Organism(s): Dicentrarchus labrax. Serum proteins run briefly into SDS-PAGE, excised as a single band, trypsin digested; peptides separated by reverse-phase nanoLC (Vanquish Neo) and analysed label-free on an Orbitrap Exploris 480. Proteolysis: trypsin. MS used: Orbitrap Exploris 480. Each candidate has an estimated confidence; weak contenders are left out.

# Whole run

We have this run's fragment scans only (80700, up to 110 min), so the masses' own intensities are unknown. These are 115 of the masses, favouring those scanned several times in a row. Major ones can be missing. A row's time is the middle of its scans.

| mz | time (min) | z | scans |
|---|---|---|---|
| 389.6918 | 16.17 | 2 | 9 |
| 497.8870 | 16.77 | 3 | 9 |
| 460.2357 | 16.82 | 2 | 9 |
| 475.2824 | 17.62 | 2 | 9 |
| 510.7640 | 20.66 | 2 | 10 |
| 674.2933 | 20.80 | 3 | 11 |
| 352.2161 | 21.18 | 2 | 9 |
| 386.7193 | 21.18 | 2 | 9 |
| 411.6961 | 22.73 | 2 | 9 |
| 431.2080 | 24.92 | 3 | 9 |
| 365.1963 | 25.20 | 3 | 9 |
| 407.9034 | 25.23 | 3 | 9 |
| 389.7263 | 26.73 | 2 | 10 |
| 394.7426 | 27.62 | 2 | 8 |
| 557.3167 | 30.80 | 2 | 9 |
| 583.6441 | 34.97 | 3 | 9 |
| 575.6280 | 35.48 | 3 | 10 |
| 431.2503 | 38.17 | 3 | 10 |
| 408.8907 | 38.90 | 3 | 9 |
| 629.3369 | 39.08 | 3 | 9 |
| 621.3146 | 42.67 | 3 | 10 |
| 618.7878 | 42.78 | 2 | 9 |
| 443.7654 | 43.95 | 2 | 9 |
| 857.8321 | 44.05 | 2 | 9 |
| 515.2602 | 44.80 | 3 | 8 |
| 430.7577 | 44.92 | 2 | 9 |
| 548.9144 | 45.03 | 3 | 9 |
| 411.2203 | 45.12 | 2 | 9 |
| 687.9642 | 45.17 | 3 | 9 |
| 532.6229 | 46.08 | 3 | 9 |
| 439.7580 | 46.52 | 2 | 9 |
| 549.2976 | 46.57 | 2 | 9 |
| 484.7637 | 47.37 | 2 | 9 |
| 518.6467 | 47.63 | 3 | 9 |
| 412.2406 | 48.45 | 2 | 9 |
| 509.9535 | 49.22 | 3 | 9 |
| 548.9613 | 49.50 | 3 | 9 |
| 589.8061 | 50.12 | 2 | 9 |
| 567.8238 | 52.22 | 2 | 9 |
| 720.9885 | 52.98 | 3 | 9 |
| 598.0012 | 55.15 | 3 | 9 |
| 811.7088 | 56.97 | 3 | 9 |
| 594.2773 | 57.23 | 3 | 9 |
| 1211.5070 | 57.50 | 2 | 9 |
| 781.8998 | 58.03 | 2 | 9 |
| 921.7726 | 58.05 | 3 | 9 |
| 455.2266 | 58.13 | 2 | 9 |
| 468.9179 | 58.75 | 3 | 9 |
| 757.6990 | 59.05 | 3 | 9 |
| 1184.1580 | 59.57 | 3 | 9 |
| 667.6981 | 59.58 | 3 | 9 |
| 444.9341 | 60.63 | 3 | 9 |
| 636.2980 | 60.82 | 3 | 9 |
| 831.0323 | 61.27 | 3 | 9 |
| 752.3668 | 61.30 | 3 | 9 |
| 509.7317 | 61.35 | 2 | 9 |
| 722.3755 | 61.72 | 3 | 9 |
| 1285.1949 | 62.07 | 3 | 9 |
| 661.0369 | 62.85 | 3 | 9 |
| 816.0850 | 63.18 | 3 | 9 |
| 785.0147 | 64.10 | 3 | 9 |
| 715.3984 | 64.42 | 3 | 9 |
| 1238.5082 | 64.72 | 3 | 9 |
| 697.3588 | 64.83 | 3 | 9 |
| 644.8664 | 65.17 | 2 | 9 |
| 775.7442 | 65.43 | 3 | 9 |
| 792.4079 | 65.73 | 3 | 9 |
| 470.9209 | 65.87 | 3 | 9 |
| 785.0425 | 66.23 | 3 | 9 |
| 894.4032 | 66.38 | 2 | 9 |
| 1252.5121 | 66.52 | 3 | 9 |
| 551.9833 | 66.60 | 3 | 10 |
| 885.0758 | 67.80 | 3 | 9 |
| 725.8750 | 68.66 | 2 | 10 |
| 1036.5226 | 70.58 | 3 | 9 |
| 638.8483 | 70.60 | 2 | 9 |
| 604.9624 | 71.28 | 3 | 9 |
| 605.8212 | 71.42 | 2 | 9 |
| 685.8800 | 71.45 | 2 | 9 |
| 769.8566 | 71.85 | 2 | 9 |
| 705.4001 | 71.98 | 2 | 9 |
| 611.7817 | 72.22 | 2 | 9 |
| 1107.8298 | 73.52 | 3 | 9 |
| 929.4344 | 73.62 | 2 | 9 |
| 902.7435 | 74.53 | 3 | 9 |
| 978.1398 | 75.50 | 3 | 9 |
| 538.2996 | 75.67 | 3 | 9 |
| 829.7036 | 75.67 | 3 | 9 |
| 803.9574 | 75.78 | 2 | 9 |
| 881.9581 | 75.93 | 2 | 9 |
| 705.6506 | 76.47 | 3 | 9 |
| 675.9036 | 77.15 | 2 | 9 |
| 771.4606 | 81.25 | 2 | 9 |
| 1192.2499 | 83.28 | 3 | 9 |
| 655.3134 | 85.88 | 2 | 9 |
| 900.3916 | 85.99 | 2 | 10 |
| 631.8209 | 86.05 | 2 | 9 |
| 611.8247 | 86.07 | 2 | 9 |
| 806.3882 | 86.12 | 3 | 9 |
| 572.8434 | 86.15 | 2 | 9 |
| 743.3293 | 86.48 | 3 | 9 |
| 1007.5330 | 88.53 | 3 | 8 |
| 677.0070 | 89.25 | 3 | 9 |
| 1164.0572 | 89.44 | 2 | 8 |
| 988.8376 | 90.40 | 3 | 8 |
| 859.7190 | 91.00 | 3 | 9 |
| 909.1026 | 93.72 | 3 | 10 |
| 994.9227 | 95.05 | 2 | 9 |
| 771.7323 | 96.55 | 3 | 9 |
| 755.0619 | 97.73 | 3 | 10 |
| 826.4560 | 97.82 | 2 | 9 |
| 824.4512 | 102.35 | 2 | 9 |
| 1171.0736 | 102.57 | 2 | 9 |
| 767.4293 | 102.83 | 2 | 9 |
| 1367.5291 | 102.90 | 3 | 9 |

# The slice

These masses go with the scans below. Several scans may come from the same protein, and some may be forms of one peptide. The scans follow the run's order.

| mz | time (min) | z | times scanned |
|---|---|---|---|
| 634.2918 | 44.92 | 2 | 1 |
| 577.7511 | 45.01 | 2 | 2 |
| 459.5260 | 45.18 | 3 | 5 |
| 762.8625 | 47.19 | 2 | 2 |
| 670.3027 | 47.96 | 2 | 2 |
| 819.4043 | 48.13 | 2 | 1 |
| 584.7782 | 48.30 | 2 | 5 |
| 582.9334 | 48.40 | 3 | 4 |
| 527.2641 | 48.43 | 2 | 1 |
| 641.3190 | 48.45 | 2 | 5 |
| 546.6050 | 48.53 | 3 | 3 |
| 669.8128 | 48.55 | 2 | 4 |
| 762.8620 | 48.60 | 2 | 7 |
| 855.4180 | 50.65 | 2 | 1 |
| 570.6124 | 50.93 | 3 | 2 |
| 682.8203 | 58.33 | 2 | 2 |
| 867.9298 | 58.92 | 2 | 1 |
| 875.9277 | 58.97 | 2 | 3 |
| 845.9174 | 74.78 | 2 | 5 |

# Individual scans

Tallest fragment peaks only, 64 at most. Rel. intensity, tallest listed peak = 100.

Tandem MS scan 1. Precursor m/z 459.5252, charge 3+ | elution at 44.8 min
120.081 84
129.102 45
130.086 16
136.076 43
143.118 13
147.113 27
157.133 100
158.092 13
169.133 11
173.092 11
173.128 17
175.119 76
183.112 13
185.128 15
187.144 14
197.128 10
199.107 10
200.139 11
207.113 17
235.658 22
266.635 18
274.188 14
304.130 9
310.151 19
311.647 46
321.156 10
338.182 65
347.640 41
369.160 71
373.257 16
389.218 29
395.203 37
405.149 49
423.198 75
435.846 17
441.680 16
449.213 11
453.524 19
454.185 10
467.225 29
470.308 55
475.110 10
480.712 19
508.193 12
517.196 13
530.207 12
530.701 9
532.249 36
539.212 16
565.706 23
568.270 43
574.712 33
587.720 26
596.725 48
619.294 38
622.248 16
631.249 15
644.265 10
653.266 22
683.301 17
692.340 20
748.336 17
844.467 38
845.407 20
Potential peptides:
1. ALDQLDDTEYR with a calcium ion in place of two protons (+37.947 Da) (unlocalised) | 90%
Protein: Apolipoprotein A-I (LOC127362115, A0A8P4GDQ8)
Interpreted peaks: 157.133 a2, 175.119 y1, 338.182 y2, 596.725 y9++, 568.270 y4, 136.076 imm Y, 467.225 y3, 587.720 y9-H2O++, 653.266 y10++, 453.524 prec-H2O+++, 683.301 y5, 435.846 y10+++, 539.212 y8++, 185.128 b2, 158.092 y1-NH3, 530.207 y8-H2O++, 449.213 y3-H2O, 321.156 y2-NH3, 644.265 y10-H2O++, 530.701 y8-NH3++

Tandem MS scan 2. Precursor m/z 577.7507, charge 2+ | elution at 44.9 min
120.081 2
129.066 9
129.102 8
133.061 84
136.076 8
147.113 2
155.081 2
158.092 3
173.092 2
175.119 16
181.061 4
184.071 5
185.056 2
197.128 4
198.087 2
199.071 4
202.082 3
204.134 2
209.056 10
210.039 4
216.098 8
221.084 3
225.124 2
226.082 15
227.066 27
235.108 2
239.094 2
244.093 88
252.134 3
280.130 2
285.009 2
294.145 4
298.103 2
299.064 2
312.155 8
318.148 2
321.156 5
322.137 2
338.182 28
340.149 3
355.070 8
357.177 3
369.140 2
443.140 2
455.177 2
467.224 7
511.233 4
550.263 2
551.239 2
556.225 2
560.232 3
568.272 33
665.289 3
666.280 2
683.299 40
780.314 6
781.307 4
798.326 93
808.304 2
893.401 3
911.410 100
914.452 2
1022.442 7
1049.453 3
Compared with scan 1, the neutral mass is about 222.07 Da lighter. The peaks in common include that scan's y1, y2, y3, y4 and y5.
Potential peptides:
1. DQLDDTEYR | 99%
Protein: Apolipoprotein A-I (LOC127362115, A0A8P4GDQ8)
Interpreted peaks: 911.410 y7, 798.326 y6, 244.093 b2, 683.299 y5, 568.272 y4, 338.182 y2, 227.066 b2-NH3, 175.119 y1, 226.082 b2-H2O, 216.098 a2, 136.076 imm Y, 467.224 y3, 1022.442 y8-NH3, 780.314 y6-H2O, 321.156 y2-NH3, 511.233 y8-H2O++, 357.177 b3, 893.401 y7-H2O, 158.092 y1-NH3, 665.289 y5-H2O, 340.149 b3-NH3, 455.177 b4-NH3, 550.263 y4-H2O

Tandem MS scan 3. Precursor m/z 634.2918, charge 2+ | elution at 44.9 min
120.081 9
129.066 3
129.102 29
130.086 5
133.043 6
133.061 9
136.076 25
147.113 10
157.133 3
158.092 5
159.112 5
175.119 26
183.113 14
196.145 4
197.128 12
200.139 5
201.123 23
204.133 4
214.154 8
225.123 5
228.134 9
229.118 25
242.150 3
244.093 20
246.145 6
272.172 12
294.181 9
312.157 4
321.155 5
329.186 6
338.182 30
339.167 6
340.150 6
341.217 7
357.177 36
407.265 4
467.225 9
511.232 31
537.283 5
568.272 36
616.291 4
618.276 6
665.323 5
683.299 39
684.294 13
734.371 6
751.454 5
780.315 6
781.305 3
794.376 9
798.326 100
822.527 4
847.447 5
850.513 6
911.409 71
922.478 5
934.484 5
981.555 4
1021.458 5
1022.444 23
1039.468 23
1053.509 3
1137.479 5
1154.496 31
Against scan 2, this peptide measures about 113.08 Da heavier. Recurring here: that scan's y1, y2, y3, y4, y5, y6 and y7. Moved by the same mass: scan 2's b2 to 357.177 (b3 here).
Potential peptides:
1. LDQLDDTEYR | 99%
Protein: Apolipoprotein A-I (LOC127362115, A0A8P4GDQ8)
Interpreted peaks: 798.326 y6, 911.409 y7, 683.299 y5, 357.177 b3, 568.272 y4, 1154.496 y9, 511.232 y8-H2O++, 338.182 y2, 175.119 y1, 229.118 b2, 136.076 imm Y, 1039.468 y8, 201.123 a2, 1022.444 y8-NH3, 244.093 internal-DQ, 467.225 y3, 214.154 internal-QL-CO, 339.167 b3-H2O, 340.150 b3-NH3, 780.315 y6-H2O, 321.155 y2-NH3, 1021.458 y8-H2O, 1137.479 y9-NH3, 158.092 y1-NH3, 242.150 internal-QL, 781.305 y6-NH3

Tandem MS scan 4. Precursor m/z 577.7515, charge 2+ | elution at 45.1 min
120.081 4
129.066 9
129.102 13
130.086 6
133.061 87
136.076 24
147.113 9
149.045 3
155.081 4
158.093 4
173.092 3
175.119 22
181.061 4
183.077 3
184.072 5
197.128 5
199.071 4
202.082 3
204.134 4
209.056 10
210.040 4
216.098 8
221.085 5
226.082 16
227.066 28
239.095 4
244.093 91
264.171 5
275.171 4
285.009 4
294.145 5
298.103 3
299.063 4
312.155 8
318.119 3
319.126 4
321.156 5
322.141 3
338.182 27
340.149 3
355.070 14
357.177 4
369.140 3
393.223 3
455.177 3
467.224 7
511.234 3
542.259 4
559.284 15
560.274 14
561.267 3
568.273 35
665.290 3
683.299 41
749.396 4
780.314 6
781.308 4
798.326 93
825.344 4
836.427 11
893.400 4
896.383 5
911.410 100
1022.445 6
Same precursor as scan 2 and at about the same time. Recurring here: that scan's b3, y1, y2, y3, y4, y5, y6 and y7.
Potential peptides:
1. DQLDDTEYR | 99%
Protein: Apolipoprotein A-I (LOC127362115, A0A8P4GDQ8)
Interpreted peaks: 911.410 y7, 798.326 y6, 244.093 b2, 683.299 y5, 568.273 y4, 227.066 b2-NH3, 338.182 y2, 136.076 imm Y, 175.119 y1, 226.082 b2-H2O, 216.098 a2, 467.224 y3, 780.314 y6-H2O, 1022.445 y8-NH3, 321.156 y2-NH3, 158.093 y1-NH3, 893.400 y7-H2O, 357.177 b3, 511.234 y8-H2O++, 665.290 y5-H2O, 340.149 b3-NH3, 455.177 b4-NH3

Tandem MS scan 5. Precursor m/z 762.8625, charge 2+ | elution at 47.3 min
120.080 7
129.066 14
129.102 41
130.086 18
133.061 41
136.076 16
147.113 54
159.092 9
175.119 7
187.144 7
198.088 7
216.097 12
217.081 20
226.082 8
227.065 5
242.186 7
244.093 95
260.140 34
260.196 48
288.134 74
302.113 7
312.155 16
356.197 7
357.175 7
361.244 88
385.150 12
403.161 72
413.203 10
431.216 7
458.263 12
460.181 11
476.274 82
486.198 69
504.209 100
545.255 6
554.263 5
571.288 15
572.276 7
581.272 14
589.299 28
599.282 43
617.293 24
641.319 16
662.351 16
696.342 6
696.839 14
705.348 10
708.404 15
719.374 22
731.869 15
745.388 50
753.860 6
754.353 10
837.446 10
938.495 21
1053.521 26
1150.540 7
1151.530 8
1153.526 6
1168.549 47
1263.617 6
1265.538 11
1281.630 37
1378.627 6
Against scan 4, this peptide measures about 370.22 Da heavier. Shared peaks include that scan's b2 and b3. Shifted by that mass: that scan's y2 to 708.404 (y5 here), y3 to 837.446 (y6 here), y4 to 938.495 (y7 here), y5 to 1053.521 (y8 here), y6 to 1168.549 (y9 here).
Potential peptides:
1. DQLDDTEYRELK | 99%
Protein: Apolipoprotein A-I (LOC127362115, A0A8P4GDQ8)
Interpreted peaks: 244.093 b2, 147.113 y1, 260.196 y2, 1168.549 y9, 129.102 y1-H2O, 1281.630 y10, 1053.521 y8, 938.495 y7, 130.086 y1-NH3, 136.076 imm Y, 641.319 y10++, 708.404 y5, 696.839 y11-NH3++, 216.097 a2, 1265.538 b10, 754.353 prec-NH3++, 705.348 y11++, 837.446 y6, 1151.530 y9-NH3, 226.082 b2-H2O, 242.186 y2-H2O, 357.175 b3, 1150.540 y9-H2O, 696.342 y11-H2O++, 753.860 prec-H2O++, 1263.617 y10-H2O, 227.065 b2-NH3

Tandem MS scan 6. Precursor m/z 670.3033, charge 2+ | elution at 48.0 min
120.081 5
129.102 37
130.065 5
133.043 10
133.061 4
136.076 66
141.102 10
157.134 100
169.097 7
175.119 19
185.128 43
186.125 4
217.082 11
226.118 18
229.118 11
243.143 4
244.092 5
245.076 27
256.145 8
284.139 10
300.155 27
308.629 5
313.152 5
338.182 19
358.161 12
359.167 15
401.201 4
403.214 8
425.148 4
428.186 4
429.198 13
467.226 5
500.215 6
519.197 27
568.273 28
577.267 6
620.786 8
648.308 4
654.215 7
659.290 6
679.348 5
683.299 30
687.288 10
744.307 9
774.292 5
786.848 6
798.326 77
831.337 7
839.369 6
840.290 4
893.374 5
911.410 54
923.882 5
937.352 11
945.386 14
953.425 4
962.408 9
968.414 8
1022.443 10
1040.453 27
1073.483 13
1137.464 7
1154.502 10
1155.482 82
Against scan 1, this peptide measures about 36.96 Da lighter. The peaks in common include that scan's b2, y1, y2, y3, y4 and y5.
Potential peptides:
1. ALDQ[Deamidated]LDDTEYR | 99%
Protein: Apolipoprotein A-I (LOC127362115, A0A8P4GDQ8)
Interpreted peaks: 157.134 a2, 1155.482 y9, 798.326 y6, 136.076 imm Y, 911.410 y7, 185.128 b2, 683.299 y5, 568.273 y4, 1040.453 y8, 300.155 b3, 245.076 internal-DQ[Deamidated], 338.182 y2, 175.119 y1, 429.198 b4, 358.161 internal-LDQ[Deamidated], 229.118 internal-LD, 217.082 internal-DT, 1022.443 y8-H2O, 1137.464 y9-H2O, 467.226 y3, 401.201 a4

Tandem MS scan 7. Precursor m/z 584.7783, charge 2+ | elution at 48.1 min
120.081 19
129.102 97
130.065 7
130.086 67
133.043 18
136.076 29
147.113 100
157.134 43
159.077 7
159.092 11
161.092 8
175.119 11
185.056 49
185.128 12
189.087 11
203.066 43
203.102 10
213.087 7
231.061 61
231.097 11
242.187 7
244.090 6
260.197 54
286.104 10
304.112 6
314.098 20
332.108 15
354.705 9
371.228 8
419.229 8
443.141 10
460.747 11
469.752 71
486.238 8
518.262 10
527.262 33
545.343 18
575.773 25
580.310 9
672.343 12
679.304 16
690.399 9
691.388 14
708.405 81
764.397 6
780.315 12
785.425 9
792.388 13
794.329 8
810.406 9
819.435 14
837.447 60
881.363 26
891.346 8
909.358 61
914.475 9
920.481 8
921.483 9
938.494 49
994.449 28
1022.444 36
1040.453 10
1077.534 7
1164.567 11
Compared with scan 5, the neutral mass is about 356.17 Da lighter. Recurring here: that scan's y1, y2, y5, y6 and y7. Shifted by that mass, divided by the ion's charge: that scan's b10 to 909.358 (b7 here), y11++ to 527.262 (y8++ here).
Potential peptides:
1. DDTEYRELK | 99%
Protein: Apolipoprotein A-I (LOC127362115, A0A8P4GDQ8)
Interpreted peaks: 147.113 y1, 129.102 y1-H2O, 708.405 y5, 469.752 y7++, 130.086 y1-NH3, 909.358 b7, 231.061 b2, 837.447 y6, 260.197 y2, 938.494 y7, 203.066 a2, 1022.444 b8, 527.262 y8++, 136.076 imm Y, 994.449 a8, 881.363 a7, 575.773 prec-H2O++, 314.098 b3-H2O, 545.343 y4, 332.108 b3, 819.435 y6-H2O, 780.315 b6, 231.097 internal-TE, 460.747 y7-H2O++, 443.141 b4-H2O, 518.262 y8-H2O++, 203.102 internal-TE-CO, 690.399 y5-H2O, 354.705 y5++, 921.483 y7-H2O iso1, 920.481 y7-H2O, 371.228 y3-H2O, 891.346 b7-H2O, 419.229 y6++, 242.187 y2-H2O, 213.087 internal-TE-H2O, 304.112 a3

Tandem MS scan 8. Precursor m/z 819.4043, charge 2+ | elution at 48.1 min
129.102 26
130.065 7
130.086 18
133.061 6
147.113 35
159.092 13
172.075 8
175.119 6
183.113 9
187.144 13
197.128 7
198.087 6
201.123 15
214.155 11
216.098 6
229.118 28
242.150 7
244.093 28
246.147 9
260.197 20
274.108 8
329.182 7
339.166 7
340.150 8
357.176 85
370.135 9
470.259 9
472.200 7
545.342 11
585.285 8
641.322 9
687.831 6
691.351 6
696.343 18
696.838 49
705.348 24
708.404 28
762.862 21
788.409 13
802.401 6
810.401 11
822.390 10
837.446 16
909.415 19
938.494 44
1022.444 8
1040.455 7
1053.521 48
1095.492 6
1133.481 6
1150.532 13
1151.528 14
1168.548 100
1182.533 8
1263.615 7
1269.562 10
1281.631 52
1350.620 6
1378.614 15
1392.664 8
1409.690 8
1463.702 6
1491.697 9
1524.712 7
Against scan 5, this peptide measures about 113.08 Da heavier. Recurring here: that scan's y5, y6, y7, y8, y9, y10, y10++ and y11++. Moved by the same mass: scan 5's b2 to 357.176 (b3 here), b3 to 470.259 (b4 here), b10 to 1378.614 (b11 here).
Potential peptides:
1. LDQLDDTEYRELK | 99%
Protein: Apolipoprotein A-I (LOC127362115, A0A8P4GDQ8)
Interpreted peaks: 1168.548 y9, 357.176 b3, 1281.631 y10, 696.838 y11-NH3++, 1053.521 y8, 938.494 y7, 147.113 y1, 229.118 b2, 708.404 y5, 244.093 internal-DQ, 129.102 y1-H2O, 705.348 y11++, 762.862 y12++, 260.197 y2, 130.086 y1-NH3, 696.343 y11-H2O++, 837.446 y6, 201.123 a2, 1378.614 b11, 1151.528 y9-NH3, 1150.532 y9-H2O, 214.155 internal-QL-CO, 545.342 y4, 810.401 prec-H2O++, 1491.697 b12, 470.259 b4, 641.322 y10++, 340.150 b3-NH3, 585.285 b5, 1392.664 y11-NH3, 1409.690 y11, 1263.615 y10-H2O, 242.150 internal-QL, 339.166 b3-H2O, 329.182 a3, 1524.712 y12, 472.200 internal-DQLD, 1350.620 a11, 1463.702 a12, 216.098 internal-DQ-CO

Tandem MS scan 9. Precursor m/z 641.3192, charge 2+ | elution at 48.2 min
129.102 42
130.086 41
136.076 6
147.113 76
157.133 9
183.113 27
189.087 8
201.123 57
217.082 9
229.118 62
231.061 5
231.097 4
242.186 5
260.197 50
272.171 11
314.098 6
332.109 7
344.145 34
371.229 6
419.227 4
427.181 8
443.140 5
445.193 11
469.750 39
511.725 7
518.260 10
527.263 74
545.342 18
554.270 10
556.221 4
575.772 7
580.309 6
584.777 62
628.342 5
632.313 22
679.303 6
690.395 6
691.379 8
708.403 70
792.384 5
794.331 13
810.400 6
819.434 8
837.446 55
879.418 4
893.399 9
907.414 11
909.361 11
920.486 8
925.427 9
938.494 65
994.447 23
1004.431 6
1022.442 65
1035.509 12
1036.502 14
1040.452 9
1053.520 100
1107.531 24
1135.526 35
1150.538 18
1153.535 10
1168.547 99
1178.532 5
Against scan 7, this peptide measures about 113.08 Da heavier. The peaks in common include scan 7's y2, y4, y5, y6, y6++, y7, y7++ and y8++. Moved by the same mass: that scan's b2 to 344.145 (b3 here), b3 to 445.193 (b4 here), b6 to 893.399 (b7 here), b7 to 1022.442 (b8 here), b8 to 1135.526 (b9 here).
Potential peptides:
1. LDDTEYRELK | 99%
Protein: Apolipoprotein A-I (LOC127362115, A0A8P4GDQ8)
Interpreted peaks: 1053.520 y8, 1168.547 y9, 147.113 y1, 527.263 y8++, 708.403 y5, 1022.442 b8, 938.494 y7, 229.118 b2, 584.777 y9++, 201.123 a2, 837.446 y6, 260.197 y2, 129.102 y1-H2O, 130.086 y1-NH3, 469.750 y7++, 1135.526 b9, 344.145 b3, 1107.531 a9, 994.447 a8, 632.313 prec-H2O++, 1150.538 y9-H2O, 545.342 y4, 1036.502 y8-NH3, 1035.509 y8-H2O, 445.193 b4, 518.260 y8-H2O++, 893.399 b7, 217.082 internal-DT, 819.434 y6-H2O, 691.379 y5-NH3, 189.087 internal-DT-CO, 427.181 b4-H2O, 920.486 y7-H2O, 332.109 internal-DDT, 511.725 b8++, 575.772 y9-H2O++, 136.076 imm Y, 371.229 y3-H2O, 690.395 y5-H2O, 1004.431 b8-H2O, 314.098 internal-DDT-H2O, 231.061 internal-DD, 242.186 y2-H2O, 419.227 y6++, 231.097 internal-TE, 556.221 b5-H2O

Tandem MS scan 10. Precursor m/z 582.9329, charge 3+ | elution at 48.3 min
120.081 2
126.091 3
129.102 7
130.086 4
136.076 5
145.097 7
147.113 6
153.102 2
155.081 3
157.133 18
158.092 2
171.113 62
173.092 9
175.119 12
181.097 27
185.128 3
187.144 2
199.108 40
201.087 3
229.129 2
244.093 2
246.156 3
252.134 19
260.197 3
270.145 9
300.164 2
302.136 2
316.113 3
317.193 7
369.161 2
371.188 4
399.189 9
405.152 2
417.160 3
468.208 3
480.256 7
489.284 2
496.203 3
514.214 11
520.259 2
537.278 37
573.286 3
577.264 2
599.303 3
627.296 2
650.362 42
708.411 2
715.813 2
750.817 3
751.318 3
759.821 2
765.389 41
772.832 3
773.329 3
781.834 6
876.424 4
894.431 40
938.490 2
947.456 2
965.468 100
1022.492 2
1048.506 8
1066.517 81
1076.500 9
Potential peptides:
1. ALDQLDDTEYRELK, carrying a calcium ion in place of two protons (+37.947 Da) at an undetermined site | 40%
Protein: Apolipoprotein A-I (LOC127362115, A0A8P4GDQ8), if the peptide is right
Interpreted peaks: 157.133 a2, 129.102 y1-H2O, 147.113 y1, 781.834 y12++, 136.076 imm Y, 130.086 y1-NH3, 773.329 y12-NH3++, 185.128 b2, 772.832 y12-H2O++, 260.197 y2, 577.264 prec-NH3+++, 715.813 y11-NH3++, 938.490 y7

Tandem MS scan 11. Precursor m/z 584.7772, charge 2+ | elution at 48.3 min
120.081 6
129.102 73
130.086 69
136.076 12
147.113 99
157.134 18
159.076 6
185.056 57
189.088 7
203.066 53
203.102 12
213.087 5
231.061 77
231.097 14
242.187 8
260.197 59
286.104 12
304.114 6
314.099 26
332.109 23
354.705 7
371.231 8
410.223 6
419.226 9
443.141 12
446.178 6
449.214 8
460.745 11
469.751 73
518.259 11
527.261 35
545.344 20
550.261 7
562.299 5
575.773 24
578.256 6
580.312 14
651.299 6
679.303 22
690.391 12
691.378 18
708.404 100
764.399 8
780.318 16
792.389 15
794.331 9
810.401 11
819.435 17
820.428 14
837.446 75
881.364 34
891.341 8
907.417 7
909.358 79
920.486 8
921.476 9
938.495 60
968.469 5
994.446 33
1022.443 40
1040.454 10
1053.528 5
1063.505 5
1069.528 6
The same precursor as scan 7 and at about the same time. The peaks in common include scan 7's y4, y5, y5++, y6, y6++, y7, y7++ and y8++.
Potential peptides:
1. DDTEYRELK | 99%
Protein: Apolipoprotein A-I (LOC127362115, A0A8P4GDQ8)
Interpreted peaks: 708.404 y5, 147.113 y1, 909.358 b7, 231.061 b2, 837.446 y6, 469.751 y7++, 129.102 y1-H2O, 130.086 y1-NH3, 938.495 y7, 260.197 y2, 203.066 a2, 1022.443 b8, 527.261 y8++, 881.364 a7, 994.446 a8, 314.099 b3-H2O, 575.773 prec-H2O++, 332.109 b3, 545.344 y4, 691.378 y5-NH3, 819.435 y6-H2O, 780.318 b6, 231.097 internal-TE, 203.102 internal-TE-CO, 690.391 y5-H2O, 443.141 b4-H2O, 136.076 imm Y, 518.259 y8-H2O++, 460.745 y7-H2O++, 921.476 y7-NH3, 419.226 y6++, 891.341 b7-H2O, 449.214 internal-EYR, 371.231 y3-H2O, 242.187 y2-H2O, 920.486 y7-H2O, 354.705 y5++, 550.261 internal-TEYR, 410.223 y6-H2O++, 446.178 b7-H2O++, 304.114 a3, 578.256 internal-EYRE, 1053.528 y8, 562.299 internal-YREL, 213.087 internal-TE-H2O

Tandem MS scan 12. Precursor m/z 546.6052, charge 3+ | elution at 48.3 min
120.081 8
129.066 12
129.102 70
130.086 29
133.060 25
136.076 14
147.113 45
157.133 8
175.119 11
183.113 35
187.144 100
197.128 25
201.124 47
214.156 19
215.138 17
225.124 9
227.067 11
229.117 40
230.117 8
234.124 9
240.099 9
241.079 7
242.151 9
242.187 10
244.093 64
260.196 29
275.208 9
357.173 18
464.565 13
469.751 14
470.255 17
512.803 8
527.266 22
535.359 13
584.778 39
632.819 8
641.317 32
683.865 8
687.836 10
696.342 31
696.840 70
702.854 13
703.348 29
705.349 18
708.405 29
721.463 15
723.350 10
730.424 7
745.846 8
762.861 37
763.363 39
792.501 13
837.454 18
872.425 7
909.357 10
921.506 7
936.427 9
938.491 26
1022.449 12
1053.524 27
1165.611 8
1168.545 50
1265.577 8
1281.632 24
Same neutral mass as scan 8, at another charge and at about the same time. Shared peaks include scan 8's y6, y7, y8, y9, y10, y10++, y11++ and y12++.
Potential peptides:
1. LDQLDDTEYRELK | 99%
Protein: Apolipoprotein A-I (LOC127362115, A0A8P4GDQ8)
Interpreted peaks: 696.840 y11-NH3++, 129.102 y1-H2O, 244.093 internal-DQ, 1168.545 y9, 201.124 a2, 147.113 y1, 229.117 b2, 584.778 y9++, 763.363 y12++ iso1, 762.861 y12++, 641.317 y10++, 696.342 y11-H2O++, 260.196 y2, 708.405 y5, 130.086 y1-NH3, 1053.524 y8, 938.491 y7, 1281.632 y10, 527.266 y8++, 214.156 internal-QL-CO, 837.454 y6, 705.349 y11++, 357.173 b3, 470.255 b4, 469.751 y7++, 136.076 imm Y, 242.187 y2-H2O, 242.151 internal-QL

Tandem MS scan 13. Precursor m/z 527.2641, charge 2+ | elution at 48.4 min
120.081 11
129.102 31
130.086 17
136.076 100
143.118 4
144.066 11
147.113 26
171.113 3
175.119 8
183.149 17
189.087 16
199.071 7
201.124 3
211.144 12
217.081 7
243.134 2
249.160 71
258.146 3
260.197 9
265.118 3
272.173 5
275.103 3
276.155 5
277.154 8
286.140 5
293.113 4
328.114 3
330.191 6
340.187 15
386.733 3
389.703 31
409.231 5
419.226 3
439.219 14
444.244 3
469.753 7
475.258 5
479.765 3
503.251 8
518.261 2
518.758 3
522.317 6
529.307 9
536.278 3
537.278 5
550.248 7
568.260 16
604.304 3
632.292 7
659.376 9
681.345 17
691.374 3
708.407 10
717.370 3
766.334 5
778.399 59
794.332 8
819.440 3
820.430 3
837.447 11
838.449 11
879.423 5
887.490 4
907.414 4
Compared with scan 11, this peptide measures about 115.03 Da lighter. Recurring here: scan 11's y1, y2, y5, y6, y6++ and y7++. Shifted by that mass: scan 11's b3 to 217.081 (b2 here), b7 to 794.332 (b6 here), b8 to 907.414 (b7 here).
Potential peptides:
1. DTEYRELK | 98%
Protein: Apolipoprotein A-I (LOC127362115, A0A8P4GDQ8)
Interpreted peaks: 136.076 imm Y, 129.102 y1-H2O, 147.113 y1, 130.086 y1-NH3, 189.087 a2, 838.449 y6 iso1, 837.447 y6, 708.407 y5, 260.197 y2, 794.332 b6, 217.081 b2, 199.071 b2-H2O, 469.753 y7++, 879.423 a7, 766.334 a6, 907.414 b7, 328.114 b3-H2O, 419.226 y6++, 518.758 prec-H2O++ iso1, 819.440 y6-H2O, 691.374 y5-NH3, 518.261 prec-H2O++

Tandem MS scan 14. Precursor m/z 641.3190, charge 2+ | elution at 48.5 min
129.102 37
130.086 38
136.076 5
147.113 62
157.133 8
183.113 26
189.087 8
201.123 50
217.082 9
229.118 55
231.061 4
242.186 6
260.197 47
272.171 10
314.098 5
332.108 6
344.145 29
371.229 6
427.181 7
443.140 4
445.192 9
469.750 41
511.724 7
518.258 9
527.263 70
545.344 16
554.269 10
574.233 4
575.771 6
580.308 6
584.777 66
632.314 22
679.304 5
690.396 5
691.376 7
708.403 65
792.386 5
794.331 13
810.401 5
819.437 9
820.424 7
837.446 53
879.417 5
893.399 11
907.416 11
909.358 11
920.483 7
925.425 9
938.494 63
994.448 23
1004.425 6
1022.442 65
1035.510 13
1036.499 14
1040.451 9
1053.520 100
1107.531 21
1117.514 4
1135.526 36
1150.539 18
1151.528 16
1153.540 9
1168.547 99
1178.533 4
Same precursor as scan 9 and at about the same time. Recurring here: scan 9's y5, y6, y7, y7++, y8, y8++, y9 and y9++.
Potential peptides:
1. LDDTEYRELK | 99%
Protein: Apolipoprotein A-I (LOC127362115, A0A8P4GDQ8)
Interpreted peaks: 1053.520 y8, 1168.547 y9, 527.263 y8++, 584.777 y9++, 1022.442 b8, 708.403 y5, 938.494 y7, 147.113 y1, 229.118 b2, 837.446 y6, 201.123 a2, 260.197 y2, 469.750 y7++, 130.086 y1-NH3, 129.102 y1-H2O, 1135.526 b9, 344.145 b3, 994.448 a8, 632.314 prec-H2O++, 1107.531 a9, 1150.539 y9-H2O, 545.344 y4, 1151.528 y9-NH3, 1036.499 y8-NH3, 1035.510 y8-H2O, 893.399 b7, 217.082 internal-DT, 819.437 y6-H2O, 445.192 b4, 518.258 y8-H2O++, 189.087 internal-DT-CO, 427.181 b4-H2O, 511.724 b8++, 920.483 y7-H2O, 820.424 y6-NH3, 691.376 y5-NH3, 1004.425 b8-H2O, 575.771 y9-H2O++, 242.186 y2-H2O, 332.108 internal-DDT, 371.229 y3-H2O, 136.076 imm Y, 690.396 y5-H2O, 314.098 internal-DDT-H2O, 231.061 internal-DD, 1117.514 b9-H2O, 574.233 b5

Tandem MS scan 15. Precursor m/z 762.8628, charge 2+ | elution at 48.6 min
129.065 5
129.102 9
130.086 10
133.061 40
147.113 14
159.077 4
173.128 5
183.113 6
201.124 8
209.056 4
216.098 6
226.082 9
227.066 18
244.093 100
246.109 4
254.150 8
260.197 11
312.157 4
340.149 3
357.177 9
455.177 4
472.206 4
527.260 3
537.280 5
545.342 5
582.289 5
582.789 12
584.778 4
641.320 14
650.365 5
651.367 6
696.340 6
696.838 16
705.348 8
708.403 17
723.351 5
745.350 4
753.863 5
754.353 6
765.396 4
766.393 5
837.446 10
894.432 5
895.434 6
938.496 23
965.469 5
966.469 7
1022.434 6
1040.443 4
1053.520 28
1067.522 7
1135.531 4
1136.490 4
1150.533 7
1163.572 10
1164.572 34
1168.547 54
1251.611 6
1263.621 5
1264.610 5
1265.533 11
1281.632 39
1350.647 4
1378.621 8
Same precursor as scan 5. Recurring here: that scan's y5, y6, y7, y8, y9, y10, y10++ and y11++.
Potential peptides:
1. DQLDDTEYRELK | 99%
Protein: Apolipoprotein A-I (LOC127362115, A0A8P4GDQ8)
Interpreted peaks: 244.093 b2, 1168.547 y9, 1281.632 y10, 1053.520 y8, 938.496 y7, 227.066 b2-NH3, 708.403 y5, 696.838 y11-NH3++, 641.320 y10++, 147.113 y1, 1265.533 b10, 260.197 y2, 837.446 y6, 130.086 y1-NH3, 357.177 b3, 129.102 y1-H2O, 226.082 b2-H2O, 1378.621 b11, 705.348 y11++, 1150.533 y9-H2O, 754.353 prec-NH3++, 696.340 y11-H2O++, 216.098 a2, 1264.610 y10-NH3, 753.863 prec-H2O++, 545.342 y4, 1263.621 y10-H2O, 455.177 b4-NH3, 584.778 y9++, 1136.490 b9, 472.206 b4, 340.149 b3-NH3, 527.260 y8++

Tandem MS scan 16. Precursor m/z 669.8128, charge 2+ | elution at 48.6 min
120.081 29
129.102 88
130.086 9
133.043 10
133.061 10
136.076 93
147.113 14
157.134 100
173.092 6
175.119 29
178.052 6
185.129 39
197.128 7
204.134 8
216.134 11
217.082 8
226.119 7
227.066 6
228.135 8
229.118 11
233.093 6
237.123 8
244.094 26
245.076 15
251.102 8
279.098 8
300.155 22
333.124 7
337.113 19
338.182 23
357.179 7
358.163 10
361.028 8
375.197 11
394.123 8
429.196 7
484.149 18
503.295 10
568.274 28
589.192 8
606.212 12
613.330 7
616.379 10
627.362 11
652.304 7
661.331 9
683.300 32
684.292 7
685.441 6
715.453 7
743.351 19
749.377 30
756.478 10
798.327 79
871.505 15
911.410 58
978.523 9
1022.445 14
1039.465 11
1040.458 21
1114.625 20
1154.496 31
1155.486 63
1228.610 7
Compared with scan 6, this peptide measures about 0.98 Da lighter. The peaks in common include that scan's b2, b3, y1, y2, y4, y5, y6 and y7. Moved by the same mass: that scan's y8 to 1039.465, y9 to 1154.496.
Potential peptides:
1. ALDQLDDTEYR | 99%
Protein: Apolipoprotein A-I (LOC127362115, A0A8P4GDQ8)
Interpreted peaks: 157.134 a2, 136.076 imm Y, 798.327 y6, 911.410 y7, 185.129 b2, 683.300 y5, 1154.496 y9, 175.119 y1, 568.274 y4, 244.094 internal-DQ, 338.182 y2, 300.155 b3, 1022.445 y8-NH3, 1039.465 y8, 229.118 internal-LD, 217.082 internal-DT, 357.179 internal-LDQ

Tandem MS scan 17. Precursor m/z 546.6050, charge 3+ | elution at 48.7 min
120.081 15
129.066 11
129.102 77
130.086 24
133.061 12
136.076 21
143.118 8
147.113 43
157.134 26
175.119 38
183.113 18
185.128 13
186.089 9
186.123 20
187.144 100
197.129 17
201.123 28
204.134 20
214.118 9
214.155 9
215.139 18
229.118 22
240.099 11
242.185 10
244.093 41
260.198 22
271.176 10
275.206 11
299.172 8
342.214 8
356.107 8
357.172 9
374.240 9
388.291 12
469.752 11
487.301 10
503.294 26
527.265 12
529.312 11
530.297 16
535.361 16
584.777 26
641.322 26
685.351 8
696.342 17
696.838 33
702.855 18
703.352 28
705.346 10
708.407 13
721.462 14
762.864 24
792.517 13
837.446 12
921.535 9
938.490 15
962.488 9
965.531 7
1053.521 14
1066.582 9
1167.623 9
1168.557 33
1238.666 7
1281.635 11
The same precursor as scan 12 and at about the same time. Shared peaks include that scan's y8, y8++, y9, y9++, y10, y10++, y11++ and y12++.
Potential peptides:
1. LDQLDDTEYRELK | 99%
Protein: Apolipoprotein A-I (LOC127362115, A0A8P4GDQ8)
Interpreted peaks: 129.102 y1-H2O, 147.113 y1, 696.838 y11-NH3++, 1168.557 y9, 201.123 a2, 641.322 y10++, 584.777 y9++, 762.864 y12++, 130.086 y1-NH3, 260.198 y2, 229.118 b2, 136.076 imm Y, 696.342 y11-H2O++, 938.490 y7, 1053.521 y8, 708.407 y5, 527.265 y8++, 837.446 y6, 1281.635 y10, 469.752 y7++, 242.185 y2-H2O, 705.346 y11++, 357.172 b3

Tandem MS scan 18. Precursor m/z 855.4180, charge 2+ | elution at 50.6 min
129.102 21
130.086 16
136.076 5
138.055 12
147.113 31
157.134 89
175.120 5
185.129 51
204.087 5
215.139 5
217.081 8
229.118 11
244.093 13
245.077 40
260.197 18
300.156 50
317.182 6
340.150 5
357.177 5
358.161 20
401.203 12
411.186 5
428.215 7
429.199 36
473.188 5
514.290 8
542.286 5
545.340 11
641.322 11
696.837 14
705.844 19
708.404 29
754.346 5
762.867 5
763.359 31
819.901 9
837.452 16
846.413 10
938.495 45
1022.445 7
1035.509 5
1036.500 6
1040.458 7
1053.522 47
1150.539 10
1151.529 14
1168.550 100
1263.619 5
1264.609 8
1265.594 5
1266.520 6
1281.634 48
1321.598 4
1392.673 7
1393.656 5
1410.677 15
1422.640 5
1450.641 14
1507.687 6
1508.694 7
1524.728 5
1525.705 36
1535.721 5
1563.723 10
Relative to scan 6, this peptide measures about 370.23 Da heavier. Recurring here: scan 6's b2, b3 and b4. Moved by the same mass: that scan's y1 to 545.340 (y4 here), y2 to 708.404 (y5 here), y3 to 837.452 (y6 here), y4 to 938.495 (y7 here), y5 to 1053.522 (y8 here).
Potential peptides:
1. ALDQ[Deamidated]LDDTEYRELK | 99%
Protein: Apolipoprotein A-I (LOC127362115, A0A8P4GDQ8)
Interpreted peaks: 1168.550 y9, 157.134 a2, 185.129 b2, 300.156 b3, 1281.634 y10, 1053.522 y8, 938.495 y7, 245.077 internal-DQ[Deamidated], 429.199 b4, 1525.705 y12, 763.359 y12++, 147.113 y1, 708.404 y5, 129.102 y1-H2O, 358.161 internal-LDQ[Deamidated], 705.844 y11++, 260.197 y2, 130.086 y1-NH3, 837.452 y6, 1410.677 y11, 1450.641 b12, 1151.529 y9-NH3, 696.837 y11-H2O++, 401.203 a4, 641.322 y10++, 229.118 internal-LD, 545.340 y4, 1150.539 y9-H2O, 1563.723 b13, 846.413 prec-H2O++, 819.901 y13++, 217.081 internal-DT, 1264.609 y10-NH3, 514.290 a5, 1392.673 y11-H2O, 1508.694 y12-H2O iso1, 1036.500 y8-NH3, 1507.687 y12-H2O, 1263.619 y10-H2O, 1535.721 a13, 1393.656 y11-NH3, 542.286 b5, 1422.640 a12, 411.186 b4-H2O, 473.188 internal-DQ[Deamidated]LD, 1035.509 y8-H2O, 754.346 y12-H2O++, 136.076 imm Y, 1321.598 b11

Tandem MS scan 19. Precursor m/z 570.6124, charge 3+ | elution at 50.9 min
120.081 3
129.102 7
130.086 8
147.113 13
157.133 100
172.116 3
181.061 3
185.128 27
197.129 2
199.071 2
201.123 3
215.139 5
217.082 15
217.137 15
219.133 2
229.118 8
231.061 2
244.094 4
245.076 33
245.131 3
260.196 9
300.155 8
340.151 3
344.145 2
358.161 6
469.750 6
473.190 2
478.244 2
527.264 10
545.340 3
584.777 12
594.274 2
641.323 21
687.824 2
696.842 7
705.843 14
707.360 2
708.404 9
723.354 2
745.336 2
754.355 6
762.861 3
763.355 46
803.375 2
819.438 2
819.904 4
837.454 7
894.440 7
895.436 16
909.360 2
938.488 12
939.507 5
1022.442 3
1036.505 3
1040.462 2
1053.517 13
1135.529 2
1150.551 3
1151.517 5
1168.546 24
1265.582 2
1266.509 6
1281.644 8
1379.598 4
The same neutral mass as scan 18, in a different charge state and at about the same time. The peaks in common include scan 18's y7, y8, y9, y10, y10++, y11++, y12++ and y13++.
Potential peptides:
1. ALDQ[Deamidated]LDDTEYRELK | 99%
Protein: Apolipoprotein A-I (LOC127362115, A0A8P4GDQ8)
Interpreted peaks: 157.133 a2, 763.355 y12++, 245.076 internal-DQ[Deamidated], 185.128 b2, 1168.546 y9, 641.323 y10++, 217.082 internal-DT, 705.843 y11++, 147.113 y1, 1053.517 y8, 938.488 y7, 584.777 y9++, 527.264 y8++, 708.404 y5, 260.196 y2, 229.118 internal-LD, 300.155 b3, 130.086 y1-NH3, 1281.644 y10, 696.842 y11-H2O++, 837.454 y6, 129.102 y1-H2O, 358.161 internal-LDQ[Deamidated], 469.750 y7++, 754.355 y12-H2O++, 1151.517 y9-NH3, 819.904 y13++, 545.340 y4, 201.123 internal-LD-CO, 344.145 internal-LDD, 473.190 internal-DQ[Deamidated]LD, 231.061 internal-DD, 199.071 internal-DT-H2O, 819.438 y6-H2O

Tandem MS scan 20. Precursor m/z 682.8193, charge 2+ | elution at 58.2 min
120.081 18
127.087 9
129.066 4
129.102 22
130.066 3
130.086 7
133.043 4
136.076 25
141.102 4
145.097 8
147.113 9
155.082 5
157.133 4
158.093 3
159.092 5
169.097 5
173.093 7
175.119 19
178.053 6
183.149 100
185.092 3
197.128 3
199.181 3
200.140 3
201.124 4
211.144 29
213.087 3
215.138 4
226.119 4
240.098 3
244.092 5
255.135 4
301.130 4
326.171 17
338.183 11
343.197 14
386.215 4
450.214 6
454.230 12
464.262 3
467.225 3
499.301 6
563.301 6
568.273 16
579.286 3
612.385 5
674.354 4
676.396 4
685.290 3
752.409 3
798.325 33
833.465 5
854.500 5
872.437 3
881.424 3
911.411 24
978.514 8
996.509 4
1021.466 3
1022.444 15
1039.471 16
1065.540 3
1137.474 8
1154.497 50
Relative to scan 16, this peptide measures about 26.01 Da heavier. Recurring here: scan 16's y1, y2, y4, y6, y7, y8 and y9. Shifted by that mass: scan 16's b2 to 211.144, b3 to 326.171.
Potential peptides:
1. [Delta:H(2)C(2)]-ALDQLDDTEYR | 80%
Protein: Apolipoprotein A-I (LOC127362115, A0A8P4GDQ8), if the peptide is right
Interpreted peaks: 183.149 a2, 1154.497 y9, 798.325 y6, 211.144 b2, 136.076 imm Y, 911.411 y7, 175.119 y1, 326.171 b3, 1039.471 y8, 568.273 y4, 1022.444 y8-NH3, 454.230 b4, 338.183 y2, 1137.474 y9-NH3, 244.092 internal-DQ, 1021.466 y8-H2O, 158.093 y1-NH3, 467.225 y3

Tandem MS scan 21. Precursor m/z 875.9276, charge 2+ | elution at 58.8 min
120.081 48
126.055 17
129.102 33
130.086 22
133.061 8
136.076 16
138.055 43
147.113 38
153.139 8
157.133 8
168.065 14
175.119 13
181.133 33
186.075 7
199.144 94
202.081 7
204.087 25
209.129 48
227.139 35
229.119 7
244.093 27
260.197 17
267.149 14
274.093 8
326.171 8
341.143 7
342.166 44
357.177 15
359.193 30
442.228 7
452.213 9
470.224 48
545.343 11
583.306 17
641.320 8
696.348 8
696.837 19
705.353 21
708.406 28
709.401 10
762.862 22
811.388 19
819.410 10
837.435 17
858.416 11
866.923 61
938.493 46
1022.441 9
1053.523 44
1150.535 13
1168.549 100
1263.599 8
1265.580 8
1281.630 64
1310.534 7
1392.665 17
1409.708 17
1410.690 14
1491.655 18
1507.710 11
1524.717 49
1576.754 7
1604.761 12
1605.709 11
Against scan 18, this peptide measures about 41.02 Da heavier. The peaks in common include that scan's y2, y4, y5, y7, y8, y9, y10 and y10++. Shifted by that mass: scan 18's b4 to 470.224, b5 to 583.306, b12 to 1491.655, b13 to 1604.761.
Potential peptides:
1. [Acetyl]-ALDQLDDTEYRELK | 85%
Protein: Apolipoprotein A-I (LOC127362115, A0A8P4GDQ8)
Interpreted peaks: 1168.549 y9, 199.144 a2, 1281.630 y10, 866.923 prec-H2O++, 1524.717 y12, 209.129 b2-H2O, 470.224 b4, 938.493 y7, 342.166 b3, 1053.523 y8, 147.113 y1, 227.139 b2, 129.102 y1-H2O, 708.406 y5, 244.093 internal-DQ, 762.862 y12++, 130.086 y1-NH3, 705.353 y11++, 696.837 y11-NH3++, 1491.655 b12, 583.306 b5, 1392.665 y11-NH3, 260.197 y2, 136.076 imm Y, 357.177 internal-LDQ, 1150.535 y9-H2O, 1604.761 b13, 545.343 y4, 819.410 y13++, 452.213 b4-H2O, 696.348 y11-H2O++, 641.320 y10++, 442.228 a4, 229.119 internal-LD, 1576.754 a13

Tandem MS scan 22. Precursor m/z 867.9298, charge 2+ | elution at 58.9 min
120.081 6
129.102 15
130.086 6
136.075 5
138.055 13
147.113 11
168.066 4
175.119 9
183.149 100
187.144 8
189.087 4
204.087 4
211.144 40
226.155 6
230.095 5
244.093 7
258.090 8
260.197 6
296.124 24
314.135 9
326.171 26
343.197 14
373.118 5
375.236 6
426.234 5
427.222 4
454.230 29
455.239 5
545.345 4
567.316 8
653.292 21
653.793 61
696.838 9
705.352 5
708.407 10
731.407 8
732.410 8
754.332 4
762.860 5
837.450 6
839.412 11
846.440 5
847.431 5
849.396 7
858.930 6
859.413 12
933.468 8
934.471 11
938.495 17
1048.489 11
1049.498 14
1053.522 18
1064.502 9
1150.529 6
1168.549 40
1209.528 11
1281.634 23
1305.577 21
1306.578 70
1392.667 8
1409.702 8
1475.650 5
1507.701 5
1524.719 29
Relative to scan 21, the neutral mass is about 16.00 Da lighter. The peaks in common include that scan's y5, y7, y8, y9, y10, y11++, y12 and y12++. Shifted by that mass: scan 21's b2 to 211.144, b3 to 326.171, b4 to 454.230, b5 to 567.316.
Potential peptides:
1. [Delta:H(2)C(2)]-ALDQLDDTEYRELK | 75%
Protein: Apolipoprotein A-I (LOC127362115, A0A8P4GDQ8), if the peptide is right
Interpreted peaks: 183.149 a2, 1168.549 y9, 211.144 b2, 1524.719 y12, 454.230 b4, 326.171 b3, 1281.634 y10, 1053.522 y8, 938.495 y7, 129.102 y1-H2O, 859.413 prec-NH3++, 147.113 y1, 708.407 y5, 696.838 y11-NH3++, 1409.702 y11, 567.316 b5, 1392.667 y11-NH3, 244.093 internal-DQ, 1150.529 y9-H2O, 130.086 y1-NH3, 260.197 y2, 837.450 y6, 858.930 prec-H2O++, 136.075 imm Y, 705.352 y11++, 426.234 a4, 1507.701 y12-NH3, 762.860 y12++, 545.345 y4

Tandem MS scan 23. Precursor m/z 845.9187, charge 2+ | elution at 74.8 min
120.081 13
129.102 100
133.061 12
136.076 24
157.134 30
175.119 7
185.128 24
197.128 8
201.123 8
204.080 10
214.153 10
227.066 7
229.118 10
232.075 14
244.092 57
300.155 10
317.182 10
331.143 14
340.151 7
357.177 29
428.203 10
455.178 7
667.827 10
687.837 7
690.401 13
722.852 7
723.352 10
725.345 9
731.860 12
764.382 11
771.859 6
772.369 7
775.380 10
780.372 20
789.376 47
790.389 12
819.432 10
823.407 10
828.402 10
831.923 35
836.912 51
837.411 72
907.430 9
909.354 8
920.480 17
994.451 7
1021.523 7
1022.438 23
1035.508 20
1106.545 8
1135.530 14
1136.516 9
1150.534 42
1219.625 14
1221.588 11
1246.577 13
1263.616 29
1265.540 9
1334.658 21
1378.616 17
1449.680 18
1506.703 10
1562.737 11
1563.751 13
Potential peptides: no reliable match

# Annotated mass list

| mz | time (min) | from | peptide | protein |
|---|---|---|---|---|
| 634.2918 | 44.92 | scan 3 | LDQLDDTEYR | Apolipoprotein A-I (A0A8P4GDQ8) |
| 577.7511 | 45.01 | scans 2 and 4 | DQLDDTEYR | Apolipoprotein A-I (A0A8P4GDQ8) |
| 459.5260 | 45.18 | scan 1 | ALDQLDDTEYR with a calcium ion in place of two protons (+37.947 Da); the site is not settled | Apolipoprotein A-I (A0A8P4GDQ8) |
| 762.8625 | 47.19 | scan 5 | DQLDDTEYRELK | Apolipoprotein A-I (A0A8P4GDQ8) |
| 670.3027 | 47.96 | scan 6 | ALDQ[Deamidated]LDDTEYR | Apolipoprotein A-I (A0A8P4GDQ8) |
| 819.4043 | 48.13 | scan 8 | LDQLDDTEYRELK | Apolipoprotein A-I (A0A8P4GDQ8) |
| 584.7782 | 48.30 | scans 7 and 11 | DDTEYRELK | Apolipoprotein A-I (A0A8P4GDQ8) |
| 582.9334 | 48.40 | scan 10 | ALDQLDDTEYRELK plus a calcium ion in place of two protons (+37.947 Da), site not determined (only a guess) | Apolipoprotein A-I (A0A8P4GDQ8), if the peptide is right |
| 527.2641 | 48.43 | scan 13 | DTEYRELK | Apolipoprotein A-I (A0A8P4GDQ8) |
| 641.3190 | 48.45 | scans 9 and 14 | LDDTEYRELK | Apolipoprotein A-I (A0A8P4GDQ8) |
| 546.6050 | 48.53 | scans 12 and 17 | LDQLDDTEYRELK | Apolipoprotein A-I (A0A8P4GDQ8) |
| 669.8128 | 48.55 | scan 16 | ALDQLDDTEYR | Apolipoprotein A-I (A0A8P4GDQ8) |
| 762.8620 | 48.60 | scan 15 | DQLDDTEYRELK | Apolipoprotein A-I (A0A8P4GDQ8) |
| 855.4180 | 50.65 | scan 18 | ALDQ[Deamidated]LDDTEYRELK | Apolipoprotein A-I (A0A8P4GDQ8) |
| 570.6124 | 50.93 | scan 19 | ALDQ[Deamidated]LDDTEYRELK | Apolipoprotein A-I (A0A8P4GDQ8) |
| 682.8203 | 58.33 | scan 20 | [Delta:H(2)C(2)]-ALDQLDDTEYR (uncertain) | Apolipoprotein A-I (A0A8P4GDQ8), if the peptide is right |
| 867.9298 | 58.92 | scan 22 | [Delta:H(2)C(2)]-ALDQLDDTEYRELK (uncertain) | Apolipoprotein A-I (A0A8P4GDQ8), if the peptide is right |
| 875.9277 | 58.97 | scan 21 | [Acetyl]-ALDQLDDTEYRELK | Apolipoprotein A-I (A0A8P4GDQ8) |
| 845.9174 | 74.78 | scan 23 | unassigned | - |

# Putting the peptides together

- Scans 1, 2, 3, 4, 5, 6, 7, 8, 9, 11, 12, 13, 14, 15, 16, 17, 18, 19 and 21: 9 peptides of Apolipoprotein A-I (LOC127362115, A0A8P4GDQ8). These scans cover residues 50-63 of its 263 residues. Scans 10, 20 and 22 may belong here too.